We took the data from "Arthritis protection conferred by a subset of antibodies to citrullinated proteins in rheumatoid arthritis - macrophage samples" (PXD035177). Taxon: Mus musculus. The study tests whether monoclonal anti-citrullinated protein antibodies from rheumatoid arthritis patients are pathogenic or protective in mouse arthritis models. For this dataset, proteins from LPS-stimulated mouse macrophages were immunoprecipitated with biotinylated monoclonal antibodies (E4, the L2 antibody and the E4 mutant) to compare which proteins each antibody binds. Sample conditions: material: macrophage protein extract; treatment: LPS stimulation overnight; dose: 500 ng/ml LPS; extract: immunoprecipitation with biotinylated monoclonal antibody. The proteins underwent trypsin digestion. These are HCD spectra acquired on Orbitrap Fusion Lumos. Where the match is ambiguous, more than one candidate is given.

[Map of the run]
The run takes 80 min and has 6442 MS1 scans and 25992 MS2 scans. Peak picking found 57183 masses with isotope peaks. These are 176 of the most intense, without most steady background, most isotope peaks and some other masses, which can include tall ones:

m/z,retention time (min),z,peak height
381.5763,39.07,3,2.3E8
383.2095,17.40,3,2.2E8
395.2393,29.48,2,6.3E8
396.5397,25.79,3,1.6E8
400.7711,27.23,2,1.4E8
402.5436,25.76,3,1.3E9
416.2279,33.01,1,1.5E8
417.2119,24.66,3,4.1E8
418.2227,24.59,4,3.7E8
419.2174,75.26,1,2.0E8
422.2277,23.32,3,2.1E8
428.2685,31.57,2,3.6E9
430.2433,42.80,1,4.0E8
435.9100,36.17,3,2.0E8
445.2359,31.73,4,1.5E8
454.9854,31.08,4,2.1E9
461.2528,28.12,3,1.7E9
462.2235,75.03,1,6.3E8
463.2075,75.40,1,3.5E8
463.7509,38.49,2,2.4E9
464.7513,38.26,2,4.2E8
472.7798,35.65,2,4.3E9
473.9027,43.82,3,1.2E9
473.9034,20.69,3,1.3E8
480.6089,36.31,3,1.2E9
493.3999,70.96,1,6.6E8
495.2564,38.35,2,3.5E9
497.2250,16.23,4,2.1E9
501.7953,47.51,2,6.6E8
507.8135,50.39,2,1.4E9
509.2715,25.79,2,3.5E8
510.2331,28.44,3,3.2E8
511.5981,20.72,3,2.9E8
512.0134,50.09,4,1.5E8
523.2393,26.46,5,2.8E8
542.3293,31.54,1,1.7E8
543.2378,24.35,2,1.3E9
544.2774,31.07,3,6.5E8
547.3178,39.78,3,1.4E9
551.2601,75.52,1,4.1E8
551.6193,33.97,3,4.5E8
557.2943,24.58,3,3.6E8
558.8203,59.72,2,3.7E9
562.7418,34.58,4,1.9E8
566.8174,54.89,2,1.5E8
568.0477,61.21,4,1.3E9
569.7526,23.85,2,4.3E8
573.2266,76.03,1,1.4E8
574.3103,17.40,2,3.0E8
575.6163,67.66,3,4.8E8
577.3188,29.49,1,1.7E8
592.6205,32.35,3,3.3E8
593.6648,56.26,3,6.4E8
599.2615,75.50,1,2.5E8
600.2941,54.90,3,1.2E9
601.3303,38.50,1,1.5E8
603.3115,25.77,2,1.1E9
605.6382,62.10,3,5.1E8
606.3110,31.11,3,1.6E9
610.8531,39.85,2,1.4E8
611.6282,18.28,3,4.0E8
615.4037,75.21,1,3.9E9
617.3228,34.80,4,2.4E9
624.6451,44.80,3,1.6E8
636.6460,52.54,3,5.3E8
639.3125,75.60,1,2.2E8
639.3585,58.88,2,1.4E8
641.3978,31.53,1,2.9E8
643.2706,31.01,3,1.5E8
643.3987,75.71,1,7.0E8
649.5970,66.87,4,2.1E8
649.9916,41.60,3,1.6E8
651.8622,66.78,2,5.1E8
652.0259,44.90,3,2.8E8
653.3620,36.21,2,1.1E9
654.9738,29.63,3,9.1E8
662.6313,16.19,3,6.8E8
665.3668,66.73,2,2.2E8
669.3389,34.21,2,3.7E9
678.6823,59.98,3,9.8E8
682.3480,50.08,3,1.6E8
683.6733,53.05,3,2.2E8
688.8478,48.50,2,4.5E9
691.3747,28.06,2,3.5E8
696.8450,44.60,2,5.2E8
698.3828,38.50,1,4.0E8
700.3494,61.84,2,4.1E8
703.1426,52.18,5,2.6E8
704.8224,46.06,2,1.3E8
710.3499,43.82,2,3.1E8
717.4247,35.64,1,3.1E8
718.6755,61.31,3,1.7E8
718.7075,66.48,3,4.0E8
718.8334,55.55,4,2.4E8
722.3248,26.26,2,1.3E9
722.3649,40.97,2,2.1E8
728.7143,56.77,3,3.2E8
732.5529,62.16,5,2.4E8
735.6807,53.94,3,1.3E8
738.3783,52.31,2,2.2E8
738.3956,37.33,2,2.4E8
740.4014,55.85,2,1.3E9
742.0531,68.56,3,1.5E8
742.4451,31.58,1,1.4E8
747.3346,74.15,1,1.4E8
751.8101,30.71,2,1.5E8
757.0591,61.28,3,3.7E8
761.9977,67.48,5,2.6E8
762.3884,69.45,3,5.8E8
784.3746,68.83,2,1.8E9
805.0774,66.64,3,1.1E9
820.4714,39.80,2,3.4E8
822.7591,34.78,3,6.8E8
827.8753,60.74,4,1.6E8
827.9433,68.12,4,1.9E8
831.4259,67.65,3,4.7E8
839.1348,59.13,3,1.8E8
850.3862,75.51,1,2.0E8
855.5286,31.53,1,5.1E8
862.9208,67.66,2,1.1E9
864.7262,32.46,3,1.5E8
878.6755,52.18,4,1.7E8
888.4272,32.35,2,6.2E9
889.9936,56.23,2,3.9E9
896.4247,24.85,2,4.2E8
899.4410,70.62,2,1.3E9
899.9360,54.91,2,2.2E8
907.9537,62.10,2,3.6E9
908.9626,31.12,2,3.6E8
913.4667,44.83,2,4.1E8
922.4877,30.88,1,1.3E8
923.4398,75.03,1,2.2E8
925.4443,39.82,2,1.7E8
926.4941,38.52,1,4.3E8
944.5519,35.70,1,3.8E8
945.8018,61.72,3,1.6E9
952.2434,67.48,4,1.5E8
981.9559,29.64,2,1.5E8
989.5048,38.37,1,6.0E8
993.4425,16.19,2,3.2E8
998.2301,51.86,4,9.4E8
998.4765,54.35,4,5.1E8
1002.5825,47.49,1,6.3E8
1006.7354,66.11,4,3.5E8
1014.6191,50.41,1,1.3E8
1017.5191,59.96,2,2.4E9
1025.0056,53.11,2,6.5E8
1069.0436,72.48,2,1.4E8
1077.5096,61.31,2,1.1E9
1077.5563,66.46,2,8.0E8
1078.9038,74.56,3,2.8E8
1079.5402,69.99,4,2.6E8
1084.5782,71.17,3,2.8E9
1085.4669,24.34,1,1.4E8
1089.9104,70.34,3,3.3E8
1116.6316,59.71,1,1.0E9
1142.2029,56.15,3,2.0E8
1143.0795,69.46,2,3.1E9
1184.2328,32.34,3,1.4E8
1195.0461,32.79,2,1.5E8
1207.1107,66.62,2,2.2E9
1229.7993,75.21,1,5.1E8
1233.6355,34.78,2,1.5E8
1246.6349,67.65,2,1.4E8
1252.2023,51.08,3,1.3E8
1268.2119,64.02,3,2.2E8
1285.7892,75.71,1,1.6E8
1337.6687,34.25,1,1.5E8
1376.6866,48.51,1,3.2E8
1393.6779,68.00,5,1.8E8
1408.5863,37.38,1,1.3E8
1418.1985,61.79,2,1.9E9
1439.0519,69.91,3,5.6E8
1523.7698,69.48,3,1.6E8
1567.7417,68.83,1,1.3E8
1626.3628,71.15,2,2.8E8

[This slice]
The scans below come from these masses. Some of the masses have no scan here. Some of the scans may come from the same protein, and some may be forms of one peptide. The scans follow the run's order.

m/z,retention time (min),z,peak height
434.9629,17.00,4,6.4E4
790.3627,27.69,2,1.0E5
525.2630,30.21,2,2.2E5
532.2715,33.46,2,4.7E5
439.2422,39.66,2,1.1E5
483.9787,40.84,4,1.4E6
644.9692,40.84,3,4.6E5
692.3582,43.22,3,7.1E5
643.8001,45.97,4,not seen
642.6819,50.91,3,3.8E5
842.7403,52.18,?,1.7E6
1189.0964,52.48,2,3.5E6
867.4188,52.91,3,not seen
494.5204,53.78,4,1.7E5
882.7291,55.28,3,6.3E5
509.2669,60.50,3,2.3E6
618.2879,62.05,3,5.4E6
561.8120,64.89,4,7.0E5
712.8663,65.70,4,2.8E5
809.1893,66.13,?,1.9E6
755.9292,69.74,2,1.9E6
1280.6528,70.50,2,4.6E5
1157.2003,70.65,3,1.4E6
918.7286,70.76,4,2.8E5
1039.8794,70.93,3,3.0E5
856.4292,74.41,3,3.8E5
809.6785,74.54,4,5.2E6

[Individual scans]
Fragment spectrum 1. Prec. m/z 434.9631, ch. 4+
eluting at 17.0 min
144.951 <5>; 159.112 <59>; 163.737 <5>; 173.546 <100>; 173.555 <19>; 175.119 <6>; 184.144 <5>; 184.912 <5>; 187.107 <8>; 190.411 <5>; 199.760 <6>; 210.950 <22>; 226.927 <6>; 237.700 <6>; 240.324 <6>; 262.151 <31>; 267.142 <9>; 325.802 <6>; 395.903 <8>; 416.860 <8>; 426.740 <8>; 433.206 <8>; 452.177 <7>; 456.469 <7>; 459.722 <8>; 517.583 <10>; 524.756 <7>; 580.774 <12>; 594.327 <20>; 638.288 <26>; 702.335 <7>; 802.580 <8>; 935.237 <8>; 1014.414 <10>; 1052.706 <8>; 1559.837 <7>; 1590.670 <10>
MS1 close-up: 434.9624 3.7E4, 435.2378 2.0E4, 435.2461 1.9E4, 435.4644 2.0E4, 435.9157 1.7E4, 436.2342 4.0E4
Putative peptide: SVFKDNQGNVDRDSR - 99%
Fragment annotation: a2 (159.112); y1 (175.119); b2 (187.107); y2 (262.151); y4²⁺ (267.142); y8²⁺ (459.722); y13³⁺ (517.583); y10²⁺ (580.774); y11²⁺ (638.288); y12²⁺ (702.335)

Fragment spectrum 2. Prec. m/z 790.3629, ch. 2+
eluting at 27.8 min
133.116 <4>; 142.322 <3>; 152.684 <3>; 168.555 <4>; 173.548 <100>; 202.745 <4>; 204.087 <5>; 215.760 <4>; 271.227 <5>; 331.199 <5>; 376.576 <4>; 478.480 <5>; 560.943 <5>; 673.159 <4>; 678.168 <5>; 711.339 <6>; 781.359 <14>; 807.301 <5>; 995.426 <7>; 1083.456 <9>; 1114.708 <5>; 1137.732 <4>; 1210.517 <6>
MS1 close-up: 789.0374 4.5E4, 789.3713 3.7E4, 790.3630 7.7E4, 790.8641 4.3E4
Putative peptide: QLQQSDC(cam)QNSLMK - 60%
Fragment annotation: p-H2O²⁺ (781.359); y8 (995.426); y10 (1210.517)

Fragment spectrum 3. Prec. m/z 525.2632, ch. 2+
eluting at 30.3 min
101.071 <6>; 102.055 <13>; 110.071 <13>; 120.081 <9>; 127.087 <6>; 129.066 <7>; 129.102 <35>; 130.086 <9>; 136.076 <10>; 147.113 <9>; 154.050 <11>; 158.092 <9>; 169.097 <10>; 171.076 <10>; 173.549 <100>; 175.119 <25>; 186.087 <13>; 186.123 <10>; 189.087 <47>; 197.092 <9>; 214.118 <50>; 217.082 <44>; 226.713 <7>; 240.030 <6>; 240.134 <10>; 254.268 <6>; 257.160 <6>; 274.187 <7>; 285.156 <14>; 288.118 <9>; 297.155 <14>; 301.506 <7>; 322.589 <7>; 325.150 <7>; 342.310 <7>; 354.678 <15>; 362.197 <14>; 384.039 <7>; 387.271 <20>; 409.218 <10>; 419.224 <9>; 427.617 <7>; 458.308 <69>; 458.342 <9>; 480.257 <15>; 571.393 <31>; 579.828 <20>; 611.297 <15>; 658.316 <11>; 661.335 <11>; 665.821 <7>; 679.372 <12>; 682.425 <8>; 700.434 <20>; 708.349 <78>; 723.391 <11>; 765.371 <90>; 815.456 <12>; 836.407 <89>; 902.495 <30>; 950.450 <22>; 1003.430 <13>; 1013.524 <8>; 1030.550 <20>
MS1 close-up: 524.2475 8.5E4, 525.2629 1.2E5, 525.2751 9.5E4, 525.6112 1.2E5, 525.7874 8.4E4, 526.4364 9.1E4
Putative peptide: VNAGPMAYAR - 99%
Fragment annotation: immonium Y (136.076); y1-NH3 (158.092); y1 (175.119); a2 (186.123); b2-NH3 (197.092); b2 (214.118); a3 (257.160); b3 (285.156); b4-NH3 (325.150); y6²⁺ (354.678); y3 (409.218); y4 (480.257); y5 (611.297); y6 (708.349); y7 (765.371); y8 (836.407); y9 (950.450)

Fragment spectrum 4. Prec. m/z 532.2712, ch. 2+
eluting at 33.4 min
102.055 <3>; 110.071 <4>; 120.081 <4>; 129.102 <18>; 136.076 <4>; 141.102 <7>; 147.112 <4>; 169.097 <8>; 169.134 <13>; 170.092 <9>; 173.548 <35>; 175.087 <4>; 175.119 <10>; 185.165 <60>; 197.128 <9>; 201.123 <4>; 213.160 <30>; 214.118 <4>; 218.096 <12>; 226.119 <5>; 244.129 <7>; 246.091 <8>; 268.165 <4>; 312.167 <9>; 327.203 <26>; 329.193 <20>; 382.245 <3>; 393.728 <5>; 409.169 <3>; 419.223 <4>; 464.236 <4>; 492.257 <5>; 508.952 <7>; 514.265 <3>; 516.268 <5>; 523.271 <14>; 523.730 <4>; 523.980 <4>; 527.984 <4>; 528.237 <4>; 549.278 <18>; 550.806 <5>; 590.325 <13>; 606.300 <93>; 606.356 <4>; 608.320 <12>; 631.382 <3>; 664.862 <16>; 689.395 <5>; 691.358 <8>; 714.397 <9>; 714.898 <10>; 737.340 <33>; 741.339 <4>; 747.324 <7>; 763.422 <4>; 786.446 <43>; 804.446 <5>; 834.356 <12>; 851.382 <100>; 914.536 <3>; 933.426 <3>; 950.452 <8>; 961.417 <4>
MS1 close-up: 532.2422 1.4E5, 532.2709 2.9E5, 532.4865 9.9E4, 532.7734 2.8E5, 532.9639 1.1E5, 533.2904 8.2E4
Putative peptide: LVNMGGYPGR - 99%
Fragment annotation: immonium Y (136.076); y1 (175.119); a2 (185.165); b2 (213.160); VN internal (214.118); NM-CO internal (218.096); NM internal (246.091); y3-NH3 (312.167); b3 (327.203); y3 (329.193); y4 (492.257); p-H2O²⁺ (523.271); y5 (549.278); y6 (606.300); y7 (737.340); y8-NH3 (834.356); y8 (851.382); y9-NH3 (933.426); y9 (950.452)
Likely co-fragmented peptide: APVIDADKPVSSQLR (3+, m/z 532.63): b2 (169.097); b3 (268.165); y5 (590.325); y6 (689.395); y7 (786.446); y8 (914.536)

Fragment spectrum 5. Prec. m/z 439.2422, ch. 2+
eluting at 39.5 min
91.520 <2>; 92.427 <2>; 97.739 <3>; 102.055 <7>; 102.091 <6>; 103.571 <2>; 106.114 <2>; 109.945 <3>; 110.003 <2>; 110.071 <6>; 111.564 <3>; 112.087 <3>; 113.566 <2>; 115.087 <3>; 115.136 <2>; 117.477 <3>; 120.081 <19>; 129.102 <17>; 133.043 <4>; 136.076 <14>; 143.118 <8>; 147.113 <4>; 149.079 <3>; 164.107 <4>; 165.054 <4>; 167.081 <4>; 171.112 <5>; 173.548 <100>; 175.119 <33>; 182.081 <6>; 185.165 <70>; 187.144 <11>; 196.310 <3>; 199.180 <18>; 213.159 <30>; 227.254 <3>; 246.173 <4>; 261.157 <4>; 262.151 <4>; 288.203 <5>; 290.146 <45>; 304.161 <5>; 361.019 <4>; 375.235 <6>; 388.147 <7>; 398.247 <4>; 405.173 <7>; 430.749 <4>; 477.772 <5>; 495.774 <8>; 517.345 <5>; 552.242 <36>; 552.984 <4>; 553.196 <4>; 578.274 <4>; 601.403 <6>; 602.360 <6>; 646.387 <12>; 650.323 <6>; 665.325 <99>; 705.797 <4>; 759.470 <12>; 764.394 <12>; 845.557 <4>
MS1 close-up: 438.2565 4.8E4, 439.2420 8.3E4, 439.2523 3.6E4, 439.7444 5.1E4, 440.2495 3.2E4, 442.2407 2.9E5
Putative peptide: IVPTYER - 40%; or LFVLDDR - 10%
The fragments do not clearly separate these candidates.
Fragment annotation (best match): immonium E (102.055); immonium R-NH3 (112.087); immonium Y (136.076); y1 (175.119); a2 (185.165); b2 (213.159); y2 (304.161); y5 (665.325); y6 (764.394)

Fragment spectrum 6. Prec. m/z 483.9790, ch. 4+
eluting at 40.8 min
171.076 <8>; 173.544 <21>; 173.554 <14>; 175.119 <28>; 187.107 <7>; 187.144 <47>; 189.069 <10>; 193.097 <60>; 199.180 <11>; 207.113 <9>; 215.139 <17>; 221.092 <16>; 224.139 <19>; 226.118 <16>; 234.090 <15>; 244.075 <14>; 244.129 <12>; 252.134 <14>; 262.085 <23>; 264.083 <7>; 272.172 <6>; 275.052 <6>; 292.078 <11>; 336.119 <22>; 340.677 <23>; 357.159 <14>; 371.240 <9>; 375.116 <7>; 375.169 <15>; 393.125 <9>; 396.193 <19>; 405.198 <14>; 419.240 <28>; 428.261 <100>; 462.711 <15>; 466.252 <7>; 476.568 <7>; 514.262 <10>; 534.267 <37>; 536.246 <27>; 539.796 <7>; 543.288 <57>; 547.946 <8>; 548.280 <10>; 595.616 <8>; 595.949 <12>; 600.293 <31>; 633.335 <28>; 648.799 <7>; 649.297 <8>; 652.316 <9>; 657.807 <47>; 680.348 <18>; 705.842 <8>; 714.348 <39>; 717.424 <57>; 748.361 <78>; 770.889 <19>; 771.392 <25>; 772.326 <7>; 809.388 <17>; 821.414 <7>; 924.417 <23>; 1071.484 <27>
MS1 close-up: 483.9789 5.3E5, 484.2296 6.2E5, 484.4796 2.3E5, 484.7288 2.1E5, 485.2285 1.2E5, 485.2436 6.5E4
Putative peptide: MC(cam)TLIDKFDEHDGPVR - 99%
Fragment annotation: y1 (175.119); TL-CO internal (187.144); TL internal (215.139); C(cam)T-CO internal (234.090); C(cam)T-H2O internal (244.075); DK internal (244.129); C(cam)T internal (262.085); a2 (264.083); b2 (292.078); y6²⁺ (340.677); C(cam)TL-H2O internal (357.159); y3 (371.240); b3-H2O (375.116); C(cam)TL internal (375.169); b3 (393.125); y7-H2O²⁺ (396.193); y7²⁺ (405.198); y4 (428.261); y8²⁺ (462.711); y12³⁺ (476.568); y13³⁺ (514.262); y9²⁺ (536.246); y5 (543.288); y14³⁺ (547.946); y14³⁺+i (548.280); y10²⁺ (600.293); y11-H2O²⁺ (648.799); y11-NH3²⁺ (649.297); y11²⁺ (657.807); y6 (680.348); y12-NH3²⁺ (705.842); y12²⁺ (714.348); y13²⁺ (770.889); y13²⁺+i (771.392); y7 (809.388); y14²⁺ (821.414); y8 (924.417); y9 (1071.484)

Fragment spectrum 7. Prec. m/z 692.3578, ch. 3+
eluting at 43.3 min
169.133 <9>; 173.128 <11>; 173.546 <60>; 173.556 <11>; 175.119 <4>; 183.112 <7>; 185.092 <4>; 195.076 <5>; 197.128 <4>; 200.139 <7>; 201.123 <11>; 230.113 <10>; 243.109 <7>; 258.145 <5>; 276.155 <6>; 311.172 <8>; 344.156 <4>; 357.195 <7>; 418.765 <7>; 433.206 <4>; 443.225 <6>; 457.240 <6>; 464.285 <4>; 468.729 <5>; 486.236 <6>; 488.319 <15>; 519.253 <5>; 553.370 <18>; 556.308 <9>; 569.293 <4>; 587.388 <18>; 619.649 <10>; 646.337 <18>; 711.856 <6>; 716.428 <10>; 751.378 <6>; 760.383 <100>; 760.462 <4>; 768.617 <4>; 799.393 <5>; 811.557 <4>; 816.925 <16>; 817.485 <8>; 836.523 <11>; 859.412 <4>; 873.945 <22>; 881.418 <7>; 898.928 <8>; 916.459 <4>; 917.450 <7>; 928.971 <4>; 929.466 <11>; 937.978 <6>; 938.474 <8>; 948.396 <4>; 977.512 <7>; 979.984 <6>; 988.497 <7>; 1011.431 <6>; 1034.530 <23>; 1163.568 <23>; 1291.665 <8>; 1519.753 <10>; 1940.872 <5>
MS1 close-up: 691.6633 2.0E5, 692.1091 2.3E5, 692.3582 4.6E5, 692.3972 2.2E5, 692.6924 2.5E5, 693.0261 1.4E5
Putative peptide: VTQNLPMKEGC(cam)TEVSLLR - 99%
Fragment annotation: a2 (173.128); y1 (175.119); b2-H2O (183.112); b2 (201.123); TQ internal (230.113); QN internal (243.109); KE internal (258.145); b3-H2O (311.172); TQN internal (344.156); PMK internal (357.195); b4 (443.225); TQNL internal (457.240); PMKE internal (486.236); y4 (488.319); b5 (556.308); y5 (587.388); y11²⁺ (646.337); y12²⁺ (711.856); y6 (716.428); y13-H2O²⁺ (751.378); y13²⁺ (760.383); y14²⁺ (816.925); y7 (817.485); y15²⁺ (873.945); y16-H2O²⁺ (928.971); y16-NH3²⁺ (929.466); y16²⁺ (937.978); y16²⁺+i (938.474); y8 (977.512); y17-NH3²⁺ (979.984); y17²⁺ (988.497); y9 (1034.530); y10 (1163.568); y11 (1291.665); y13 (1519.753)

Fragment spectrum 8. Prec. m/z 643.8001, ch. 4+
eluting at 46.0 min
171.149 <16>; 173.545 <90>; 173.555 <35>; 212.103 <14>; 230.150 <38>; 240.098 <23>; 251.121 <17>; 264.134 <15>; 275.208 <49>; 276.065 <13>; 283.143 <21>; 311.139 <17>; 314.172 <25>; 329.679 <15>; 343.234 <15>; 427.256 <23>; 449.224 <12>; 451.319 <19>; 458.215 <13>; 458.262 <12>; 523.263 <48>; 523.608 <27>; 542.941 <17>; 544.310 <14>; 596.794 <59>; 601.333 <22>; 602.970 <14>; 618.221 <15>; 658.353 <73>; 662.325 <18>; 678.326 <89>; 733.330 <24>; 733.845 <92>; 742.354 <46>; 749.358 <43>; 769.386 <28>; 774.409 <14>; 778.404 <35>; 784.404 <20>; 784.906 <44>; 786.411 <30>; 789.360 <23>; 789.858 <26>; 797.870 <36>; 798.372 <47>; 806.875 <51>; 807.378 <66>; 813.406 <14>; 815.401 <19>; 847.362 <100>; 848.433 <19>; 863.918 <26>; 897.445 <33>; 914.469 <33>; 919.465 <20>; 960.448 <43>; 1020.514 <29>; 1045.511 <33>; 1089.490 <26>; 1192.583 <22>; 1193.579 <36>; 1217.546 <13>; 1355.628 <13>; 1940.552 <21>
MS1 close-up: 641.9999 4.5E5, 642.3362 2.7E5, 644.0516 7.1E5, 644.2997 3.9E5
Putative peptide: TKIDC(cam)DNLEQYFMQQGGGPDKK - 99%
Fragment annotation: GGP internal (212.103); b2 (230.150); y2 (275.208); DC(cam) internal (276.065); YF-CO internal (283.143); YF internal (311.139); y7²⁺ (329.679); b3 (343.234); y9-NH3²⁺ (449.224); b4 (458.262); y10²⁺ (523.263); y5 (544.310); y11²⁺ (596.794); y6 (601.333); y7 (658.353); y12²⁺ (678.326); y13-NH3²⁺ (733.845); y13²⁺ (742.354); y8-NH3 (769.386); y8 (786.411); y14-H2O²⁺ (797.870); y14-H2O²⁺+i (798.372); y14²⁺ (806.875); y14²⁺+i (807.378); b7 (847.362); y9-NH3 (897.445); y9 (914.469); b8 (960.448); y10 (1045.511); b9 (1089.490); y11 (1192.583); b10 (1217.546)

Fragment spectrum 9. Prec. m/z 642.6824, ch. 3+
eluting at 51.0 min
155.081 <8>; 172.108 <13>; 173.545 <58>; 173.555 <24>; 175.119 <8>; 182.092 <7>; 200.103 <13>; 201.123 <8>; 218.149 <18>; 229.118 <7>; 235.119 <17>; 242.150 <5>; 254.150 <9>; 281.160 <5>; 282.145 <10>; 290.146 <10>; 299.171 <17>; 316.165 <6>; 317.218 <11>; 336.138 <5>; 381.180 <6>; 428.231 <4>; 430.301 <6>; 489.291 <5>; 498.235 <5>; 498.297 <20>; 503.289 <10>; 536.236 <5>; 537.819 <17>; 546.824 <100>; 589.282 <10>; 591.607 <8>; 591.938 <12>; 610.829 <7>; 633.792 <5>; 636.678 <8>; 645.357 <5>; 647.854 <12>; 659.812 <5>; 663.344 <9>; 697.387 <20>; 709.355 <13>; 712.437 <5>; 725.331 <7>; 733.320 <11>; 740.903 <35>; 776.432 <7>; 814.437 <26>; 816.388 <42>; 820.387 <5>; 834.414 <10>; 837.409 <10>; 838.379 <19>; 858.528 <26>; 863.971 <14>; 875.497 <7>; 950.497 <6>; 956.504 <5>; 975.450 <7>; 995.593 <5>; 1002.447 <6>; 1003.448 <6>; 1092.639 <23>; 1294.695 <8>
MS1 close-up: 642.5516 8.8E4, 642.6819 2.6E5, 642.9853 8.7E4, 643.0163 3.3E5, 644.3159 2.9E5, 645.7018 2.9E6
Putative peptide: QAVFSVSDPHSEIVLVAK - 99%
Fragment annotation: a2 (172.108); b2-H2O (182.092); b2 (200.103); y2-NH3 (201.123); y2 (218.149); PH internal (235.119); b3-H2O (281.160); b3-NH3 (282.145); b3 (299.171); y3 (317.218); b4-H2O (428.231); y4 (430.301); y9-H2O²⁺ (489.291); y9²⁺ (498.297); y10-H2O²⁺ (537.819); y10²⁺ (546.824); b12-H2O²⁺ (633.792); p-H2O³⁺ (636.678); y12²⁺ (647.854); PHSEIV internal (663.344); y13²⁺ (697.387); y14²⁺ (740.903); y15²⁺ (814.437); b8-H2O (816.388); y8 (858.528); y16²⁺ (863.971); y9 (995.593); y10 (1092.639); y12 (1294.695)

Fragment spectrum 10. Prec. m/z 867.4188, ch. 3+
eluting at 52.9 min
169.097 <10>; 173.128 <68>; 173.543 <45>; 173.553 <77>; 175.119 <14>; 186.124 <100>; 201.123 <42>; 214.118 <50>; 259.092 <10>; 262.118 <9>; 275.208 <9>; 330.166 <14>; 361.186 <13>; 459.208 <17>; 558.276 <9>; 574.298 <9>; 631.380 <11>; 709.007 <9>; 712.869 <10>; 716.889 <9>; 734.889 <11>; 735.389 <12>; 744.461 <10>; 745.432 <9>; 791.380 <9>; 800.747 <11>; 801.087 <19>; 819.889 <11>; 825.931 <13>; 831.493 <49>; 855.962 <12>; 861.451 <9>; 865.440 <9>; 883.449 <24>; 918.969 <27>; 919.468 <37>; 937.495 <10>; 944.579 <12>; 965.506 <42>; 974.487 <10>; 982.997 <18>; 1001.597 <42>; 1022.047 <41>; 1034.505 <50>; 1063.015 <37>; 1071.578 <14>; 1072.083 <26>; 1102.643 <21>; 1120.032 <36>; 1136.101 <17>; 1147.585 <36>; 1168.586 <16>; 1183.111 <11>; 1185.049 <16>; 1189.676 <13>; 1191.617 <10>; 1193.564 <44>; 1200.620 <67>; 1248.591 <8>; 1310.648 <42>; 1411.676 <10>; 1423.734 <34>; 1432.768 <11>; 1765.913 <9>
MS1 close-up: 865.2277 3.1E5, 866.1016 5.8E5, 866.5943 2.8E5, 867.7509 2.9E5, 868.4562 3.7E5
Putative peptide: NVFNC(cam)QADNILYIC(cam)ENQSLKR picked at isotope +1 - 99%
Fragment annotation: y1 (175.119); a2 (186.124); b2 (214.118); b3 (361.186); y9²⁺ (574.298); y5 (631.380); y6 (745.432); y13²⁺ (825.931); y14²⁺ (883.449); y15²⁺ (918.969); y15²⁺+i (919.468); y16-NH3²⁺ (974.487); y16²⁺ (982.997); y8 (1034.505); y17²⁺ (1063.015); y18²⁺ (1120.032); y9 (1147.585); y19-NH3²⁺ (1185.049); y19²⁺ (1193.564); y10 (1310.648); y11 (1423.734)

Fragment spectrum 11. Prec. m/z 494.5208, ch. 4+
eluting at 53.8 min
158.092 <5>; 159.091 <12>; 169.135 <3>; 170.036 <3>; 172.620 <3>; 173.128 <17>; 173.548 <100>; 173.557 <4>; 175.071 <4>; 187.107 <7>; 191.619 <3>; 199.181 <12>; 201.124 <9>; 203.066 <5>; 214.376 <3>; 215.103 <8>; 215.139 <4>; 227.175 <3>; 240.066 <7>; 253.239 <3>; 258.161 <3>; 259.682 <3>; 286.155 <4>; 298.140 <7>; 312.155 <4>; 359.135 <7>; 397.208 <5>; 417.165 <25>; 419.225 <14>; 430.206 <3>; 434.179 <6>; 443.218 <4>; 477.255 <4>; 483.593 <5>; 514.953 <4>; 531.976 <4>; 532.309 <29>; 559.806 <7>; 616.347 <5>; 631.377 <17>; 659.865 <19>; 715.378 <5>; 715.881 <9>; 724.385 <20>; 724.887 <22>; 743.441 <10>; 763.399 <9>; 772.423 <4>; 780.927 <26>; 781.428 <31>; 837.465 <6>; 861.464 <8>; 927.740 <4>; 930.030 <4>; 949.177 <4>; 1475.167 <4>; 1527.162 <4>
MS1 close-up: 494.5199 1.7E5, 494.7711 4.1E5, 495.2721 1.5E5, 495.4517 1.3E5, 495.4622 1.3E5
Putative peptide: VDSLLESLEKIEKEQSK - 99%
Fragment annotation: a2 (187.107); b2 (215.103); b4-H2O (397.208); y9²⁺ (559.806); y10²⁺ (616.347); y11²⁺ (659.865); y12-H2O²⁺ (715.378); y12²⁺ (724.385); y12²⁺+i (724.887); y13²⁺ (780.927); y13²⁺+i (781.428); y14²⁺ (837.465); y7 (861.464)

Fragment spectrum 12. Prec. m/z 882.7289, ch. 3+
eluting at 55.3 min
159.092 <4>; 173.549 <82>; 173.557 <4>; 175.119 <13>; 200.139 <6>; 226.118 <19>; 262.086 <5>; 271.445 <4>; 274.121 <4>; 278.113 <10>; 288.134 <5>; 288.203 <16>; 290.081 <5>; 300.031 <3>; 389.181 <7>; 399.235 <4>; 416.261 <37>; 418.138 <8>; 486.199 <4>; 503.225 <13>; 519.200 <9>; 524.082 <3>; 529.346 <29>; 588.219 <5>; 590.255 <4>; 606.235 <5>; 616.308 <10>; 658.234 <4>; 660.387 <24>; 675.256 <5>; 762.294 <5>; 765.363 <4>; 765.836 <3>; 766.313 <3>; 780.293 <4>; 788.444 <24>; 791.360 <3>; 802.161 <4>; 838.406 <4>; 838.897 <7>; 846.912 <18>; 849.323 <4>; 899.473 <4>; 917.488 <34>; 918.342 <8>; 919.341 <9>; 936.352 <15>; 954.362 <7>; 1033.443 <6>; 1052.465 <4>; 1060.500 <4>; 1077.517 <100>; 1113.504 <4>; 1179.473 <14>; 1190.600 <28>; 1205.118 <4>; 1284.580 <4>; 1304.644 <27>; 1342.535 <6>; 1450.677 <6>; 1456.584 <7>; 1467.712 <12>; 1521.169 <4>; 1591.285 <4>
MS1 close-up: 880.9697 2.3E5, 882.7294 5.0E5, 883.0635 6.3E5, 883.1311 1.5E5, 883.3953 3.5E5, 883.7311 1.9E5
Putative peptide: WTC(cam)ASSSSSPQYNIC(cam)EQMIQIR - 99%
Fragment annotation: immonium W (159.092); y1 (175.119); PQ internal (226.118); TC(cam) internal (262.086); IC(cam) internal (274.121); YN internal (278.113); b2 (288.134); y2 (288.203); C(cam)E internal (290.081); PQY internal (389.181); y3-NH3 (399.235); y3 (416.261); C(cam)EQ internal (418.138); PQYN internal (503.225); b4 (519.200); y4 (529.346); b5-H2O (588.219); b5 (606.235); PQYNI internal (616.308); y5 (660.387); b6-H2O (675.256); b7-H2O (762.294); b7 (780.293); y6 (788.444); y13-NH3²⁺ (838.406); y13²⁺ (846.912); b8-H2O (849.323); y7-H2O (899.473); y7 (917.488); b9-H2O (936.352); b9 (954.362); y8-NH3 (1060.500); y8 (1077.517); b11 (1179.473); y9 (1190.600); y10 (1304.644); b12 (1342.535); y11-NH3 (1450.677); b13 (1456.584); y11 (1467.712)

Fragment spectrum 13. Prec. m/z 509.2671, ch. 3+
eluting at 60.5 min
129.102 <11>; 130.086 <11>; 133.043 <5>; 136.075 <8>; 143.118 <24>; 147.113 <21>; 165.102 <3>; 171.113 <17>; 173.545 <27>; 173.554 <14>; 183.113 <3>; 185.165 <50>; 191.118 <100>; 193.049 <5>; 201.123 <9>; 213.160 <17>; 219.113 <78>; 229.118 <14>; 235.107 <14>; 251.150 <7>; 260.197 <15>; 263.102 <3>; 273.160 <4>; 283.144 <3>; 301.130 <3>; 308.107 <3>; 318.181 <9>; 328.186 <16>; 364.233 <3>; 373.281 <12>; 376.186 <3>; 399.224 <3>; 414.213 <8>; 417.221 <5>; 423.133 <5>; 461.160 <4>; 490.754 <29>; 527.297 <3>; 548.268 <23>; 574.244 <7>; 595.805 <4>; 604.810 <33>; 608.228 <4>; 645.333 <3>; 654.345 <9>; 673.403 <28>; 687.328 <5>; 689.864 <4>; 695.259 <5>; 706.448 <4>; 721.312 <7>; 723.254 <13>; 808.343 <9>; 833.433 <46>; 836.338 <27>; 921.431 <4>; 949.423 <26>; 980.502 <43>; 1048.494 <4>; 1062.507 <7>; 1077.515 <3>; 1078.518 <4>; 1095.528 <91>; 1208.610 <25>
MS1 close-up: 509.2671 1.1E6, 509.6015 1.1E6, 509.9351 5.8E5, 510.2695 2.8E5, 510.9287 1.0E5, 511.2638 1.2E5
Putative peptide: FAVLDFC(cam)YHLLK - 99%
Fragment annotation: y1-H2O (129.102); y1-NH3 (130.086); immonium C(cam) (133.043); immonium Y (136.075); AV-CO internal (143.118); y1 (147.113); AV internal (171.113); VL-CO internal (185.165); a2 (191.118); LD-CO internal (201.123); VL internal (213.160); b2 (219.113); LD internal (229.118); DF-CO internal (235.107); HL internal (251.150); y2 (260.197); DF internal (263.102); YH internal (301.130); FC(cam) internal (308.107); b3 (318.181); VLD internal (328.186); HLL internal (364.233); y3 (373.281); LDF internal (376.186); AVLD internal (399.224); YHL internal (414.213); y6²⁺ (417.221); DFC(cam) internal (423.133); C(cam)YH internal (461.160); y7²⁺ (490.754); YHLL internal (527.297); y8²⁺ (548.268); C(cam)YHL internal (574.244); y9-H2O²⁺ (595.805); y9²⁺ (604.810); FC(cam)YH internal (608.228); y10-H2O²⁺ (645.333); y10²⁺ (654.345); y5 (673.403); y11²⁺ (689.864); y6 (833.433); y7 (980.502); y8-H2O (1077.515); y8-H2O+i (1078.518); y8 (1095.528); y9 (1208.610)

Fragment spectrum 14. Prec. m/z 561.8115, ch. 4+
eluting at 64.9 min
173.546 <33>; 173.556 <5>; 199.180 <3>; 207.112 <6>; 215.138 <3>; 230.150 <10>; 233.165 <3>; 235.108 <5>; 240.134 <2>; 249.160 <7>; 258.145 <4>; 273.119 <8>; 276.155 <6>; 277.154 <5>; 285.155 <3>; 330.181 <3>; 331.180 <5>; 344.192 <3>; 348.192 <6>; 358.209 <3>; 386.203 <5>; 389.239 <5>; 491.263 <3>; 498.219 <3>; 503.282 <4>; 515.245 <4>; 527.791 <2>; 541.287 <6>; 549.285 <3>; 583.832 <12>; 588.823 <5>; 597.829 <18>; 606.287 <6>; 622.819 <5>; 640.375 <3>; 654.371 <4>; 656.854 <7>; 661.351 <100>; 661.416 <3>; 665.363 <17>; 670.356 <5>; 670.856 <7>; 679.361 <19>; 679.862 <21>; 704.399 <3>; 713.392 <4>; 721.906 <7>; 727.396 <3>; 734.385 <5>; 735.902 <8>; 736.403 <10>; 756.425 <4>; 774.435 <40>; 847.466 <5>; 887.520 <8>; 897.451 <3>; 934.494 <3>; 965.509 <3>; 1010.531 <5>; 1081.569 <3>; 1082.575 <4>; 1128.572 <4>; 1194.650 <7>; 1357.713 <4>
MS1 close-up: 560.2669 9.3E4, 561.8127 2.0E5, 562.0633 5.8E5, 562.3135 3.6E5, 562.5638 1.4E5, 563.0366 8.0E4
Putative peptide: TKNFDKLSFLYLITGNLEK - 99%
Fragment annotation: SF-CO internal (207.112); IT internal (215.138); b2 (230.150); SF internal (235.108); LY-CO internal (249.160); y2-H2O (258.145); TGN internal (273.119); y2 (276.155); LY internal (277.154); GNL internal (285.155); LSF-H2O internal (330.181); y6²⁺ (331.180); b3 (344.192); LSF internal (348.192); ITGN internal (386.203); y3 (389.239); b4 (491.263); y4 (503.282); b9²⁺ (541.287); b10-H2O²⁺ (588.823); b10²⁺ (597.829); b5 (606.287); y6 (661.351); b11-H2O²⁺ (670.356); b11-H2O²⁺+i (670.856); b11²⁺ (679.361); b11²⁺+i (679.862); b12-NH3²⁺ (727.396); b6 (734.385); b12²⁺ (735.902); b12²⁺+i (736.403); y7-H2O (756.425); y7 (774.435); b7 (847.466); y8 (887.520); b8 (934.494); b9 (1081.569); b9+i (1082.575); b10 (1194.650); b11 (1357.713)

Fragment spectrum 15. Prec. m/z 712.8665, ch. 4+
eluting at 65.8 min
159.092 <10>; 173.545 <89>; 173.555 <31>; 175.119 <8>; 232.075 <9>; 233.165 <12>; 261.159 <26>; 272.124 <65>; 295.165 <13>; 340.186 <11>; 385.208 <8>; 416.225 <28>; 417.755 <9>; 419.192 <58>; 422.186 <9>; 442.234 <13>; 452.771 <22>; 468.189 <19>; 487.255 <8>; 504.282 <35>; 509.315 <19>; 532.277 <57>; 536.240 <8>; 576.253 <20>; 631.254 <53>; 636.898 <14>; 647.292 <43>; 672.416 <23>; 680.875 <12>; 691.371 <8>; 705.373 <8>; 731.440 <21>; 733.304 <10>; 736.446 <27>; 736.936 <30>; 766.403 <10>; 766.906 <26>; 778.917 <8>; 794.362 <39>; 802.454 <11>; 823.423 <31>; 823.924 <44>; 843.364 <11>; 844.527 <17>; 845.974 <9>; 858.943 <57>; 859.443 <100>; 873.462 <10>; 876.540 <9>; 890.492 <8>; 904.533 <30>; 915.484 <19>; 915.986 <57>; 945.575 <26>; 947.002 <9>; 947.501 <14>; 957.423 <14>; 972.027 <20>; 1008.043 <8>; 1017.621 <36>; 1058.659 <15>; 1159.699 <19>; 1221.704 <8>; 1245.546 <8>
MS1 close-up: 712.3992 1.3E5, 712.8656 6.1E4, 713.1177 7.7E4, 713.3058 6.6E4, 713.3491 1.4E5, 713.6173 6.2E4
Putative peptide: AC(cam)QKPEELDSSMEALTLTLTEVVKR - 99%
Fragment annotation: y1 (175.119); b2 (232.075); b7²⁺ (422.186); b9²⁺ (536.240); y11²⁺ (636.898); y12²⁺ (672.416); y6 (731.440); y13²⁺ (736.936); y14²⁺ (802.454); b7 (843.364); y7 (844.527); y15²⁺ (845.974); y8 (945.575); y17²⁺ (947.002); y17²⁺+i (947.501); y9 (1058.659); y10 (1159.699); b11 (1245.546)

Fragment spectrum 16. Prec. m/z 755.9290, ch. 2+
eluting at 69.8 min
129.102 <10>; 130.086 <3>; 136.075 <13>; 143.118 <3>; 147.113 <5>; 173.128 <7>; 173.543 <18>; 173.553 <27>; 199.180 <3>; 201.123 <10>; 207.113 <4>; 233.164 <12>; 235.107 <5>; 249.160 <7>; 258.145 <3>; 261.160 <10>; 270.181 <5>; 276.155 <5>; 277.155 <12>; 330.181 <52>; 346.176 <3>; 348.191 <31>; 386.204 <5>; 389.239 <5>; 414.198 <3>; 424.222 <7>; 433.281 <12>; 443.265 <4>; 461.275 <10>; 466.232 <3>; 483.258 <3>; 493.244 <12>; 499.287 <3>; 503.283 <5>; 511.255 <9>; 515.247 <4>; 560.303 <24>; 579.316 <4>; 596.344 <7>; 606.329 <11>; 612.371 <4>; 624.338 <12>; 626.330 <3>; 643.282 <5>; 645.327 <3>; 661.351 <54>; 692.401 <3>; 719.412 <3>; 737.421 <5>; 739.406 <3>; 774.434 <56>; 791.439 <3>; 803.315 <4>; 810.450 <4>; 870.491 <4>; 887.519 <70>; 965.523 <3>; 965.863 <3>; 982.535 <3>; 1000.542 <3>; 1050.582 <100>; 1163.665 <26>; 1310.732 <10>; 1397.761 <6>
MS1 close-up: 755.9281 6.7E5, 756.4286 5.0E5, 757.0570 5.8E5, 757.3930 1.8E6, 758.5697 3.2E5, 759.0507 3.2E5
Compared with scan 14, this peptide measures about 733.37 Da lighter. The peaks in common include scan 14's y2, y3, y4, y6, y7 and y8. Moved by the same mass: that scan's b8 to 201.123 (b2 here), b9 to 348.191 (b3 here), b10 to 461.275 (b4 here), b11 to 624.338 (b5 here).
Putative peptide: LSFLYLITGNLEK - 99%
Fragment annotation: y1-H2O (129.102); y1-NH3 (130.086); immonium Y (136.075); y1 (147.113); a2 (173.128); b2 (201.123); SF-CO internal (207.113); FL-CO internal (233.164); SF internal (235.107); LY-CO internal (249.160); y2-H2O (258.145); FL internal (261.160); y2 (276.155); LY internal (277.155); b3-H2O (330.181); b3 (348.191); ITGN internal (386.204); y3 (389.239); GNLE internal (414.198); FLY internal (424.222); a4 (433.281); b4-H2O (443.265); b4 (461.275); y4 (503.283); SFLY internal (511.255); y5 (560.303); a5 (596.344); b5-H2O (606.329); b5 (624.338); y6 (661.351); b6-H2O (719.412); b6 (737.421); y7 (774.434); y8-NH3 (870.491); y8 (887.519); y9 (1050.582); y10 (1163.665); y11 (1310.732); y12 (1397.761)

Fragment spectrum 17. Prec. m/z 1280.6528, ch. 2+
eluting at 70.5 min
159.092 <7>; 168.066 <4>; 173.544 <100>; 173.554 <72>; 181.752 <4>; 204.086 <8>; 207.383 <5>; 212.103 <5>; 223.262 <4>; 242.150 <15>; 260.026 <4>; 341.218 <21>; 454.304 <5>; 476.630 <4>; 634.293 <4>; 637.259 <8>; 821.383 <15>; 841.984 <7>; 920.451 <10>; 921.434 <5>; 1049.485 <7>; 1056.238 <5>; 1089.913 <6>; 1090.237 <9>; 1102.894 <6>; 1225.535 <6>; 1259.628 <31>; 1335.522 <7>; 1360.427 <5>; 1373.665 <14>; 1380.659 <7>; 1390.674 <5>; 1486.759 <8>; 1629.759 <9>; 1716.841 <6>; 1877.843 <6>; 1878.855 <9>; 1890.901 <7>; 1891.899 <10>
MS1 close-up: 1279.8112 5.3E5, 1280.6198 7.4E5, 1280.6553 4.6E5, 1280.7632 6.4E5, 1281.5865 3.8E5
Putative peptide: IQVISQSSTELNPIEVAIDEMSR picked at isotope +1 - 99%
Fragment annotation: b2 (242.150); b3 (341.218); b4 (454.304); y5 (637.259); y7 (821.383); y8 (920.451); y9 (1049.485); y11 (1259.628); y12 (1373.665); y13 (1486.759); y15 (1716.841); y17 (1890.901); y17+i (1891.899)

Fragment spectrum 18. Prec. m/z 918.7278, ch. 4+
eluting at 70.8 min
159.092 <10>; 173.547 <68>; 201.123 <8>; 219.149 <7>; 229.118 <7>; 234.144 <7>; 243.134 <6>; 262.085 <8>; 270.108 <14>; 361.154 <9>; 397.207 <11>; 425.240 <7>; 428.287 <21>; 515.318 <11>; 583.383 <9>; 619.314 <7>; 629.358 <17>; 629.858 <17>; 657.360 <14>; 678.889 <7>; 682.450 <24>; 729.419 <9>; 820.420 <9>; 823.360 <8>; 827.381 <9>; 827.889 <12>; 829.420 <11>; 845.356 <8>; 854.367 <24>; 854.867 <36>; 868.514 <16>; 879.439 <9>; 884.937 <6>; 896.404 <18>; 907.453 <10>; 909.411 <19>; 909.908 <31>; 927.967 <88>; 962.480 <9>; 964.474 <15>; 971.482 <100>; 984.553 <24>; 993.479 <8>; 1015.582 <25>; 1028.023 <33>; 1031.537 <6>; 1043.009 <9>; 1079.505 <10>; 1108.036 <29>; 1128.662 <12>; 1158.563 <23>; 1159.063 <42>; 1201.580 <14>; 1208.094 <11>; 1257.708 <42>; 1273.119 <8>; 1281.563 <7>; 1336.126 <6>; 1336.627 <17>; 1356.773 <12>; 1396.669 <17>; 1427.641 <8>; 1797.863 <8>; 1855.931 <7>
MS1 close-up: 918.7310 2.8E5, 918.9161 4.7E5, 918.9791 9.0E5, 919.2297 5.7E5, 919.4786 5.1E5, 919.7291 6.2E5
Putative peptide: LLDKLVGEFLEVTC(cam)ISPTFIC(cam)DHPQIMSPLAK - 99%
Fragment annotation: y2-NH3 (201.123); LD internal (229.118); LE internal (243.134); TC(cam) internal (262.085); VTC(cam) internal (361.154); y4 (428.287); y5 (515.318); b5 (583.383); b11²⁺ (629.358); b11²⁺+i (629.858); b12²⁺ (678.889); b6 (682.450); b13²⁺ (729.419); b8 (868.514); y15²⁺ (879.439); y16²⁺ (927.967); y17-H2O²⁺ (962.480); y17²⁺ (971.482); y9 (984.553); b9 (1015.582); y18²⁺ (1028.023); y19²⁺ (1108.036); b10 (1128.662); y20²⁺ (1158.563); y20²⁺+i (1159.063); y21²⁺ (1208.094); b11 (1257.708); b12 (1356.773); y12 (1396.669)

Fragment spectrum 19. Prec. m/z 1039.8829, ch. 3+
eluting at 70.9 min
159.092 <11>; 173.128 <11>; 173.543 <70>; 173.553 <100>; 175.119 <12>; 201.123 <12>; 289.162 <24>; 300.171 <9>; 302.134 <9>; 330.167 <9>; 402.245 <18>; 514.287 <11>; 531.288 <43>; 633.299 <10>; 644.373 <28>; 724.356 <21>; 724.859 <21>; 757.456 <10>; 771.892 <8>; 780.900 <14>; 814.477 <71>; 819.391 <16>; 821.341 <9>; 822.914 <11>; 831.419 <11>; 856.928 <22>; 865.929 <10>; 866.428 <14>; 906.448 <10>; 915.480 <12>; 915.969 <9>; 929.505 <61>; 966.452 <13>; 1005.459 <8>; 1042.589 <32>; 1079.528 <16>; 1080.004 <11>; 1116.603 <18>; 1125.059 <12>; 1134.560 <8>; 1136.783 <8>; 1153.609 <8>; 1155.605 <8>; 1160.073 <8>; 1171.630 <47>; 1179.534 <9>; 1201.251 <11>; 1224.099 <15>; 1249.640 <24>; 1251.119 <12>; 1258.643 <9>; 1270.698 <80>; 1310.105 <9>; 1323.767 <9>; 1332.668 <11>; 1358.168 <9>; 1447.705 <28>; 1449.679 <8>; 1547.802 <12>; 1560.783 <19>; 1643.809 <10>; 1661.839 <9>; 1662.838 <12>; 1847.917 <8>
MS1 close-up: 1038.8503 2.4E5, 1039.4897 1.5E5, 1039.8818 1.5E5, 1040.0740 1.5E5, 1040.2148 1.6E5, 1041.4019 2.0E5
Putative peptide: SLELAIGRFESEDLTSVVELDGLLEINR - 99%
Fragment annotation: a2 (173.128); y1 (175.119); b2 (201.123); y2 (289.162); b3 (330.167); y3 (402.245); b5 (514.287); y4 (531.288); y5 (644.373); b13²⁺ (724.356); b13²⁺+i (724.859); y6 (757.456); b14-H2O²⁺ (771.892); b14²⁺ (780.900); y7 (814.477); b15-NH3²⁺ (822.914); b15²⁺ (831.419); b16-H2O²⁺ (865.929); b16-NH3²⁺ (866.428); y8 (929.505); y9 (1042.589); b10 (1116.603); y10 (1171.630); y11 (1270.698); b12 (1332.668); b13 (1447.705); b14 (1560.783); b15 (1661.839); b15+i (1662.838)

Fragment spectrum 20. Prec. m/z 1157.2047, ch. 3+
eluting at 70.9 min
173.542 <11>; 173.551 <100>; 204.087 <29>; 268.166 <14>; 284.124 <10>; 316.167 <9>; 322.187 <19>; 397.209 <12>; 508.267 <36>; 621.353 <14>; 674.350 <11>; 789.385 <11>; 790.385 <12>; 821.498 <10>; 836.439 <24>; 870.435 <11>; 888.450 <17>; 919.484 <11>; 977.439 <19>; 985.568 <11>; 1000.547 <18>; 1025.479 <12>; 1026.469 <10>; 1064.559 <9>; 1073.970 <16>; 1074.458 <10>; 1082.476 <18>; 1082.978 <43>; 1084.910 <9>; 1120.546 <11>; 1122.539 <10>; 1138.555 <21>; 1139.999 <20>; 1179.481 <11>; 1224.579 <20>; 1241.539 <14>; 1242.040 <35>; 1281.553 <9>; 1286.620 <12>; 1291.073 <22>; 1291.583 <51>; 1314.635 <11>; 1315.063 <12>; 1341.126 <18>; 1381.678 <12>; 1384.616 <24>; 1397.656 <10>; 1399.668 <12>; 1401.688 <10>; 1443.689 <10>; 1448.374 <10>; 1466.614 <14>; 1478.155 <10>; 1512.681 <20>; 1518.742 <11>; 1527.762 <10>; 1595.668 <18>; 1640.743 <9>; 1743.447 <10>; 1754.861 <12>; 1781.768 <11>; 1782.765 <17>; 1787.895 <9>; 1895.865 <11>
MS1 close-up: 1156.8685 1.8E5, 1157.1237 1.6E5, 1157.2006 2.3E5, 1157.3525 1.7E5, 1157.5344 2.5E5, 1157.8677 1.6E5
Putative peptide: ESFFYTHLINFSETLQQC(cam)C(cam)DLSQLWFR - 90%
Fragment annotation: y2 (322.187); y3 (508.267); y4 (621.353); y6 (836.439); b8 (1025.479); y8 (1064.559); b9-H2O (1120.546); b9 (1138.555); y9 (1224.579); b11-H2O (1381.678); y10 (1384.616); b11 (1399.668); y11 (1512.681); y12 (1640.743)

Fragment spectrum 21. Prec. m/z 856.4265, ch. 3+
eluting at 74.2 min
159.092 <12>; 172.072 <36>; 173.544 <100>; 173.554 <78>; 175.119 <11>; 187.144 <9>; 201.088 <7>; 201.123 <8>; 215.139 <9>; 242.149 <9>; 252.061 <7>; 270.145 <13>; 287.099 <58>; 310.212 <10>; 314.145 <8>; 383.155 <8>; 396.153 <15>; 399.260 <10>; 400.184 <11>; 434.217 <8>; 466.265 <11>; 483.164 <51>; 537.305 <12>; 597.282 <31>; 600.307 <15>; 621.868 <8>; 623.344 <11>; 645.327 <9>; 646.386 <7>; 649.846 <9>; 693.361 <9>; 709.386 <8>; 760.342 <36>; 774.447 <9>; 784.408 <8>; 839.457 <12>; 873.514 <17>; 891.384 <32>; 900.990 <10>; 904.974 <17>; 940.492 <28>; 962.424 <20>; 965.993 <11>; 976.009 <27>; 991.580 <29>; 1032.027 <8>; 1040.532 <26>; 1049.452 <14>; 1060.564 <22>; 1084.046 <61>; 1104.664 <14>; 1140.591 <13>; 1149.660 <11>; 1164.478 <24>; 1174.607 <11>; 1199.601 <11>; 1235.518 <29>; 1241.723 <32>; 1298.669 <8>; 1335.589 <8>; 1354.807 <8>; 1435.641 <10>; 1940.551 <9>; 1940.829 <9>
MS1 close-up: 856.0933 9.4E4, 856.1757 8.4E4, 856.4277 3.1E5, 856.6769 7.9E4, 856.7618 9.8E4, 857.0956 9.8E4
Putative peptide: NGDLSEAAMC(cam)YIHIAALIAEYLK picked at isotope +1 - 99%
Fragment annotation: b2 (172.072); b3 (287.099); b4-NH3 (383.155); b4 (400.184); y5 (623.344); y14²⁺ (839.457); y15²⁺ (904.974); y16²⁺ (940.492); y17²⁺ (976.009); y9 (991.580); y18-NH3²⁺ (1032.027); y18²⁺ (1040.532); y19²⁺ (1084.046); y10 (1104.664); y20²⁺ (1140.591); y11 (1241.723); y12 (1354.807)

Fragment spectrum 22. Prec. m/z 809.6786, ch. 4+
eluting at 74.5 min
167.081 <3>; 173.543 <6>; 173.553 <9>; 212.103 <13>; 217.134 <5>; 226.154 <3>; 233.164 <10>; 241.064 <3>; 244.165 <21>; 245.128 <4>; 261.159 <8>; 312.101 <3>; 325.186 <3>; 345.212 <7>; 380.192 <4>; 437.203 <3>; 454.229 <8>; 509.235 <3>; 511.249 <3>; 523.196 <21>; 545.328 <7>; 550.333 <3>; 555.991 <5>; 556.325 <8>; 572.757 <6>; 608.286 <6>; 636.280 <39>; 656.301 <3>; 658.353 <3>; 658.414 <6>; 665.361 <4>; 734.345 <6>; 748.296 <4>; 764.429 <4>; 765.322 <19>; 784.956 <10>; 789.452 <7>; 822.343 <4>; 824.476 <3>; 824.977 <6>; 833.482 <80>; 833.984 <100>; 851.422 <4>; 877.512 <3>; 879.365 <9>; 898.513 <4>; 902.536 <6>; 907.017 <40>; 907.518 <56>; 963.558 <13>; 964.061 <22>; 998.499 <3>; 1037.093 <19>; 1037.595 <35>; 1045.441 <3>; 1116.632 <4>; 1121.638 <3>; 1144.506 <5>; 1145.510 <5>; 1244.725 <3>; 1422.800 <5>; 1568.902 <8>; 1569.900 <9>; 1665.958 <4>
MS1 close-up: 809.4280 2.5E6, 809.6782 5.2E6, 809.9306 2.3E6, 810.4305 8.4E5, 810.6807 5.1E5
Putative peptide: unidentified

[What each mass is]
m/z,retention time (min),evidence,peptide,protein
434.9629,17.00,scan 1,SVFKDNQGNVDRDSR,Dock10
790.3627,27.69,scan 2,QLQQSDC(cam)QNSLMK (uncertain),"Dock10, if the peptide is right"
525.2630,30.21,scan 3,VNAGPMAYAR,Dock10
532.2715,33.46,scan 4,LVNMGGYPGR,Slfn5
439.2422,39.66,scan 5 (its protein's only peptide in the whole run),IVPTYER (only a guess),"Stoml1, if the peptide is right (rests on one peptide)"
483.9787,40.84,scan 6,MC(cam)TLIDKFDEHDGPVR,Copa
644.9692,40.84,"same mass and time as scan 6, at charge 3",MC(cam)TLIDKFDEHDGPVR,Copa
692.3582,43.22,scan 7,VTQNLPMKEGC(cam)TEVSLLR,Hnrnpul2
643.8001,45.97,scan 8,TKIDC(cam)DNLEQYFMQQGGGPDKK,Ddx1
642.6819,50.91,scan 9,QAVFSVSDPHSEIVLVAK,Dock10
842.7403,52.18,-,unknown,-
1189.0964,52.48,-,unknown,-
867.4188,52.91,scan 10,NVFNC(cam)QADNILYIC(cam)ENQSLKR picked at isotope +1,Slfn5
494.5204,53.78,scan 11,VDSLLESLEKIEKEQSK,Hnrnpc
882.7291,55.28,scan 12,WTC(cam)ASSSSSPQYNIC(cam)EQMIQIR,Cyfip1
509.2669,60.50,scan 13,FAVLDFC(cam)YHLLK,Cyfip1
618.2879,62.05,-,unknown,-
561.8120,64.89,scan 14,TKNFDKLSFLYLITGNLEK,Copa
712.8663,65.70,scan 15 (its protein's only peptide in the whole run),AC(cam)QKPEELDSSMEALTLTLTEVVKR,Pik3r5 (rests on one peptide)
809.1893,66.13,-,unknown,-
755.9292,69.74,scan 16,LSFLYLITGNLEK,Copa
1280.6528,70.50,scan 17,IQVISQSSTELNPIEVAIDEMSR picked at isotope +1,Dock10
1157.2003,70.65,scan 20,ESFFYTHLINFSETLQQC(cam)C(cam)DLSQLWFR,Cyfip1
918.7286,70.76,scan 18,LLDKLVGEFLEVTC(cam)ISPTFIC(cam)DHPQIMSPLAK,Kars1
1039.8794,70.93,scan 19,SLELAIGRFESEDLTSVVELDGLLEINR,Cyfip1
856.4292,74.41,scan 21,NGDLSEAAMC(cam)YIHIAALIAEYLK picked at isotope +1,Dock10
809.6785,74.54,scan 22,unknown,-

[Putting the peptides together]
- Scans 1, 3, 9, 17 and 21: 5 peptides of Dedicator of cytokinesis protein 10 (Dock10, Q8BZN6). These scans cover residues 493-510, 563-577, 1713-1735, 2016-2038 and 2069-2078 of its 2187 residues. Scan 2 may belong here too.
- Scans 4 and 10: 2 peptides of Schlafen family member 5 (Slfn5, Q8CBA2). These scans cover residues 474-483 and 593-613 of its 884 residues.
- Scans 6, 14 and 16: 3 peptides of Coatomer subunit alpha (Copa, Q8CIE6). These scans cover residues 40-55 and 697-715 of its 1224 residues.
- Scans 12, 13, 19 and 20: 4 peptides of Cytoplasmic FMR1-interacting protein 1 (Cyfip1, Q7TMB8). These scans cover residues 332-353, 598-624, 779-806 and 1174-1185 of its 1253 residues.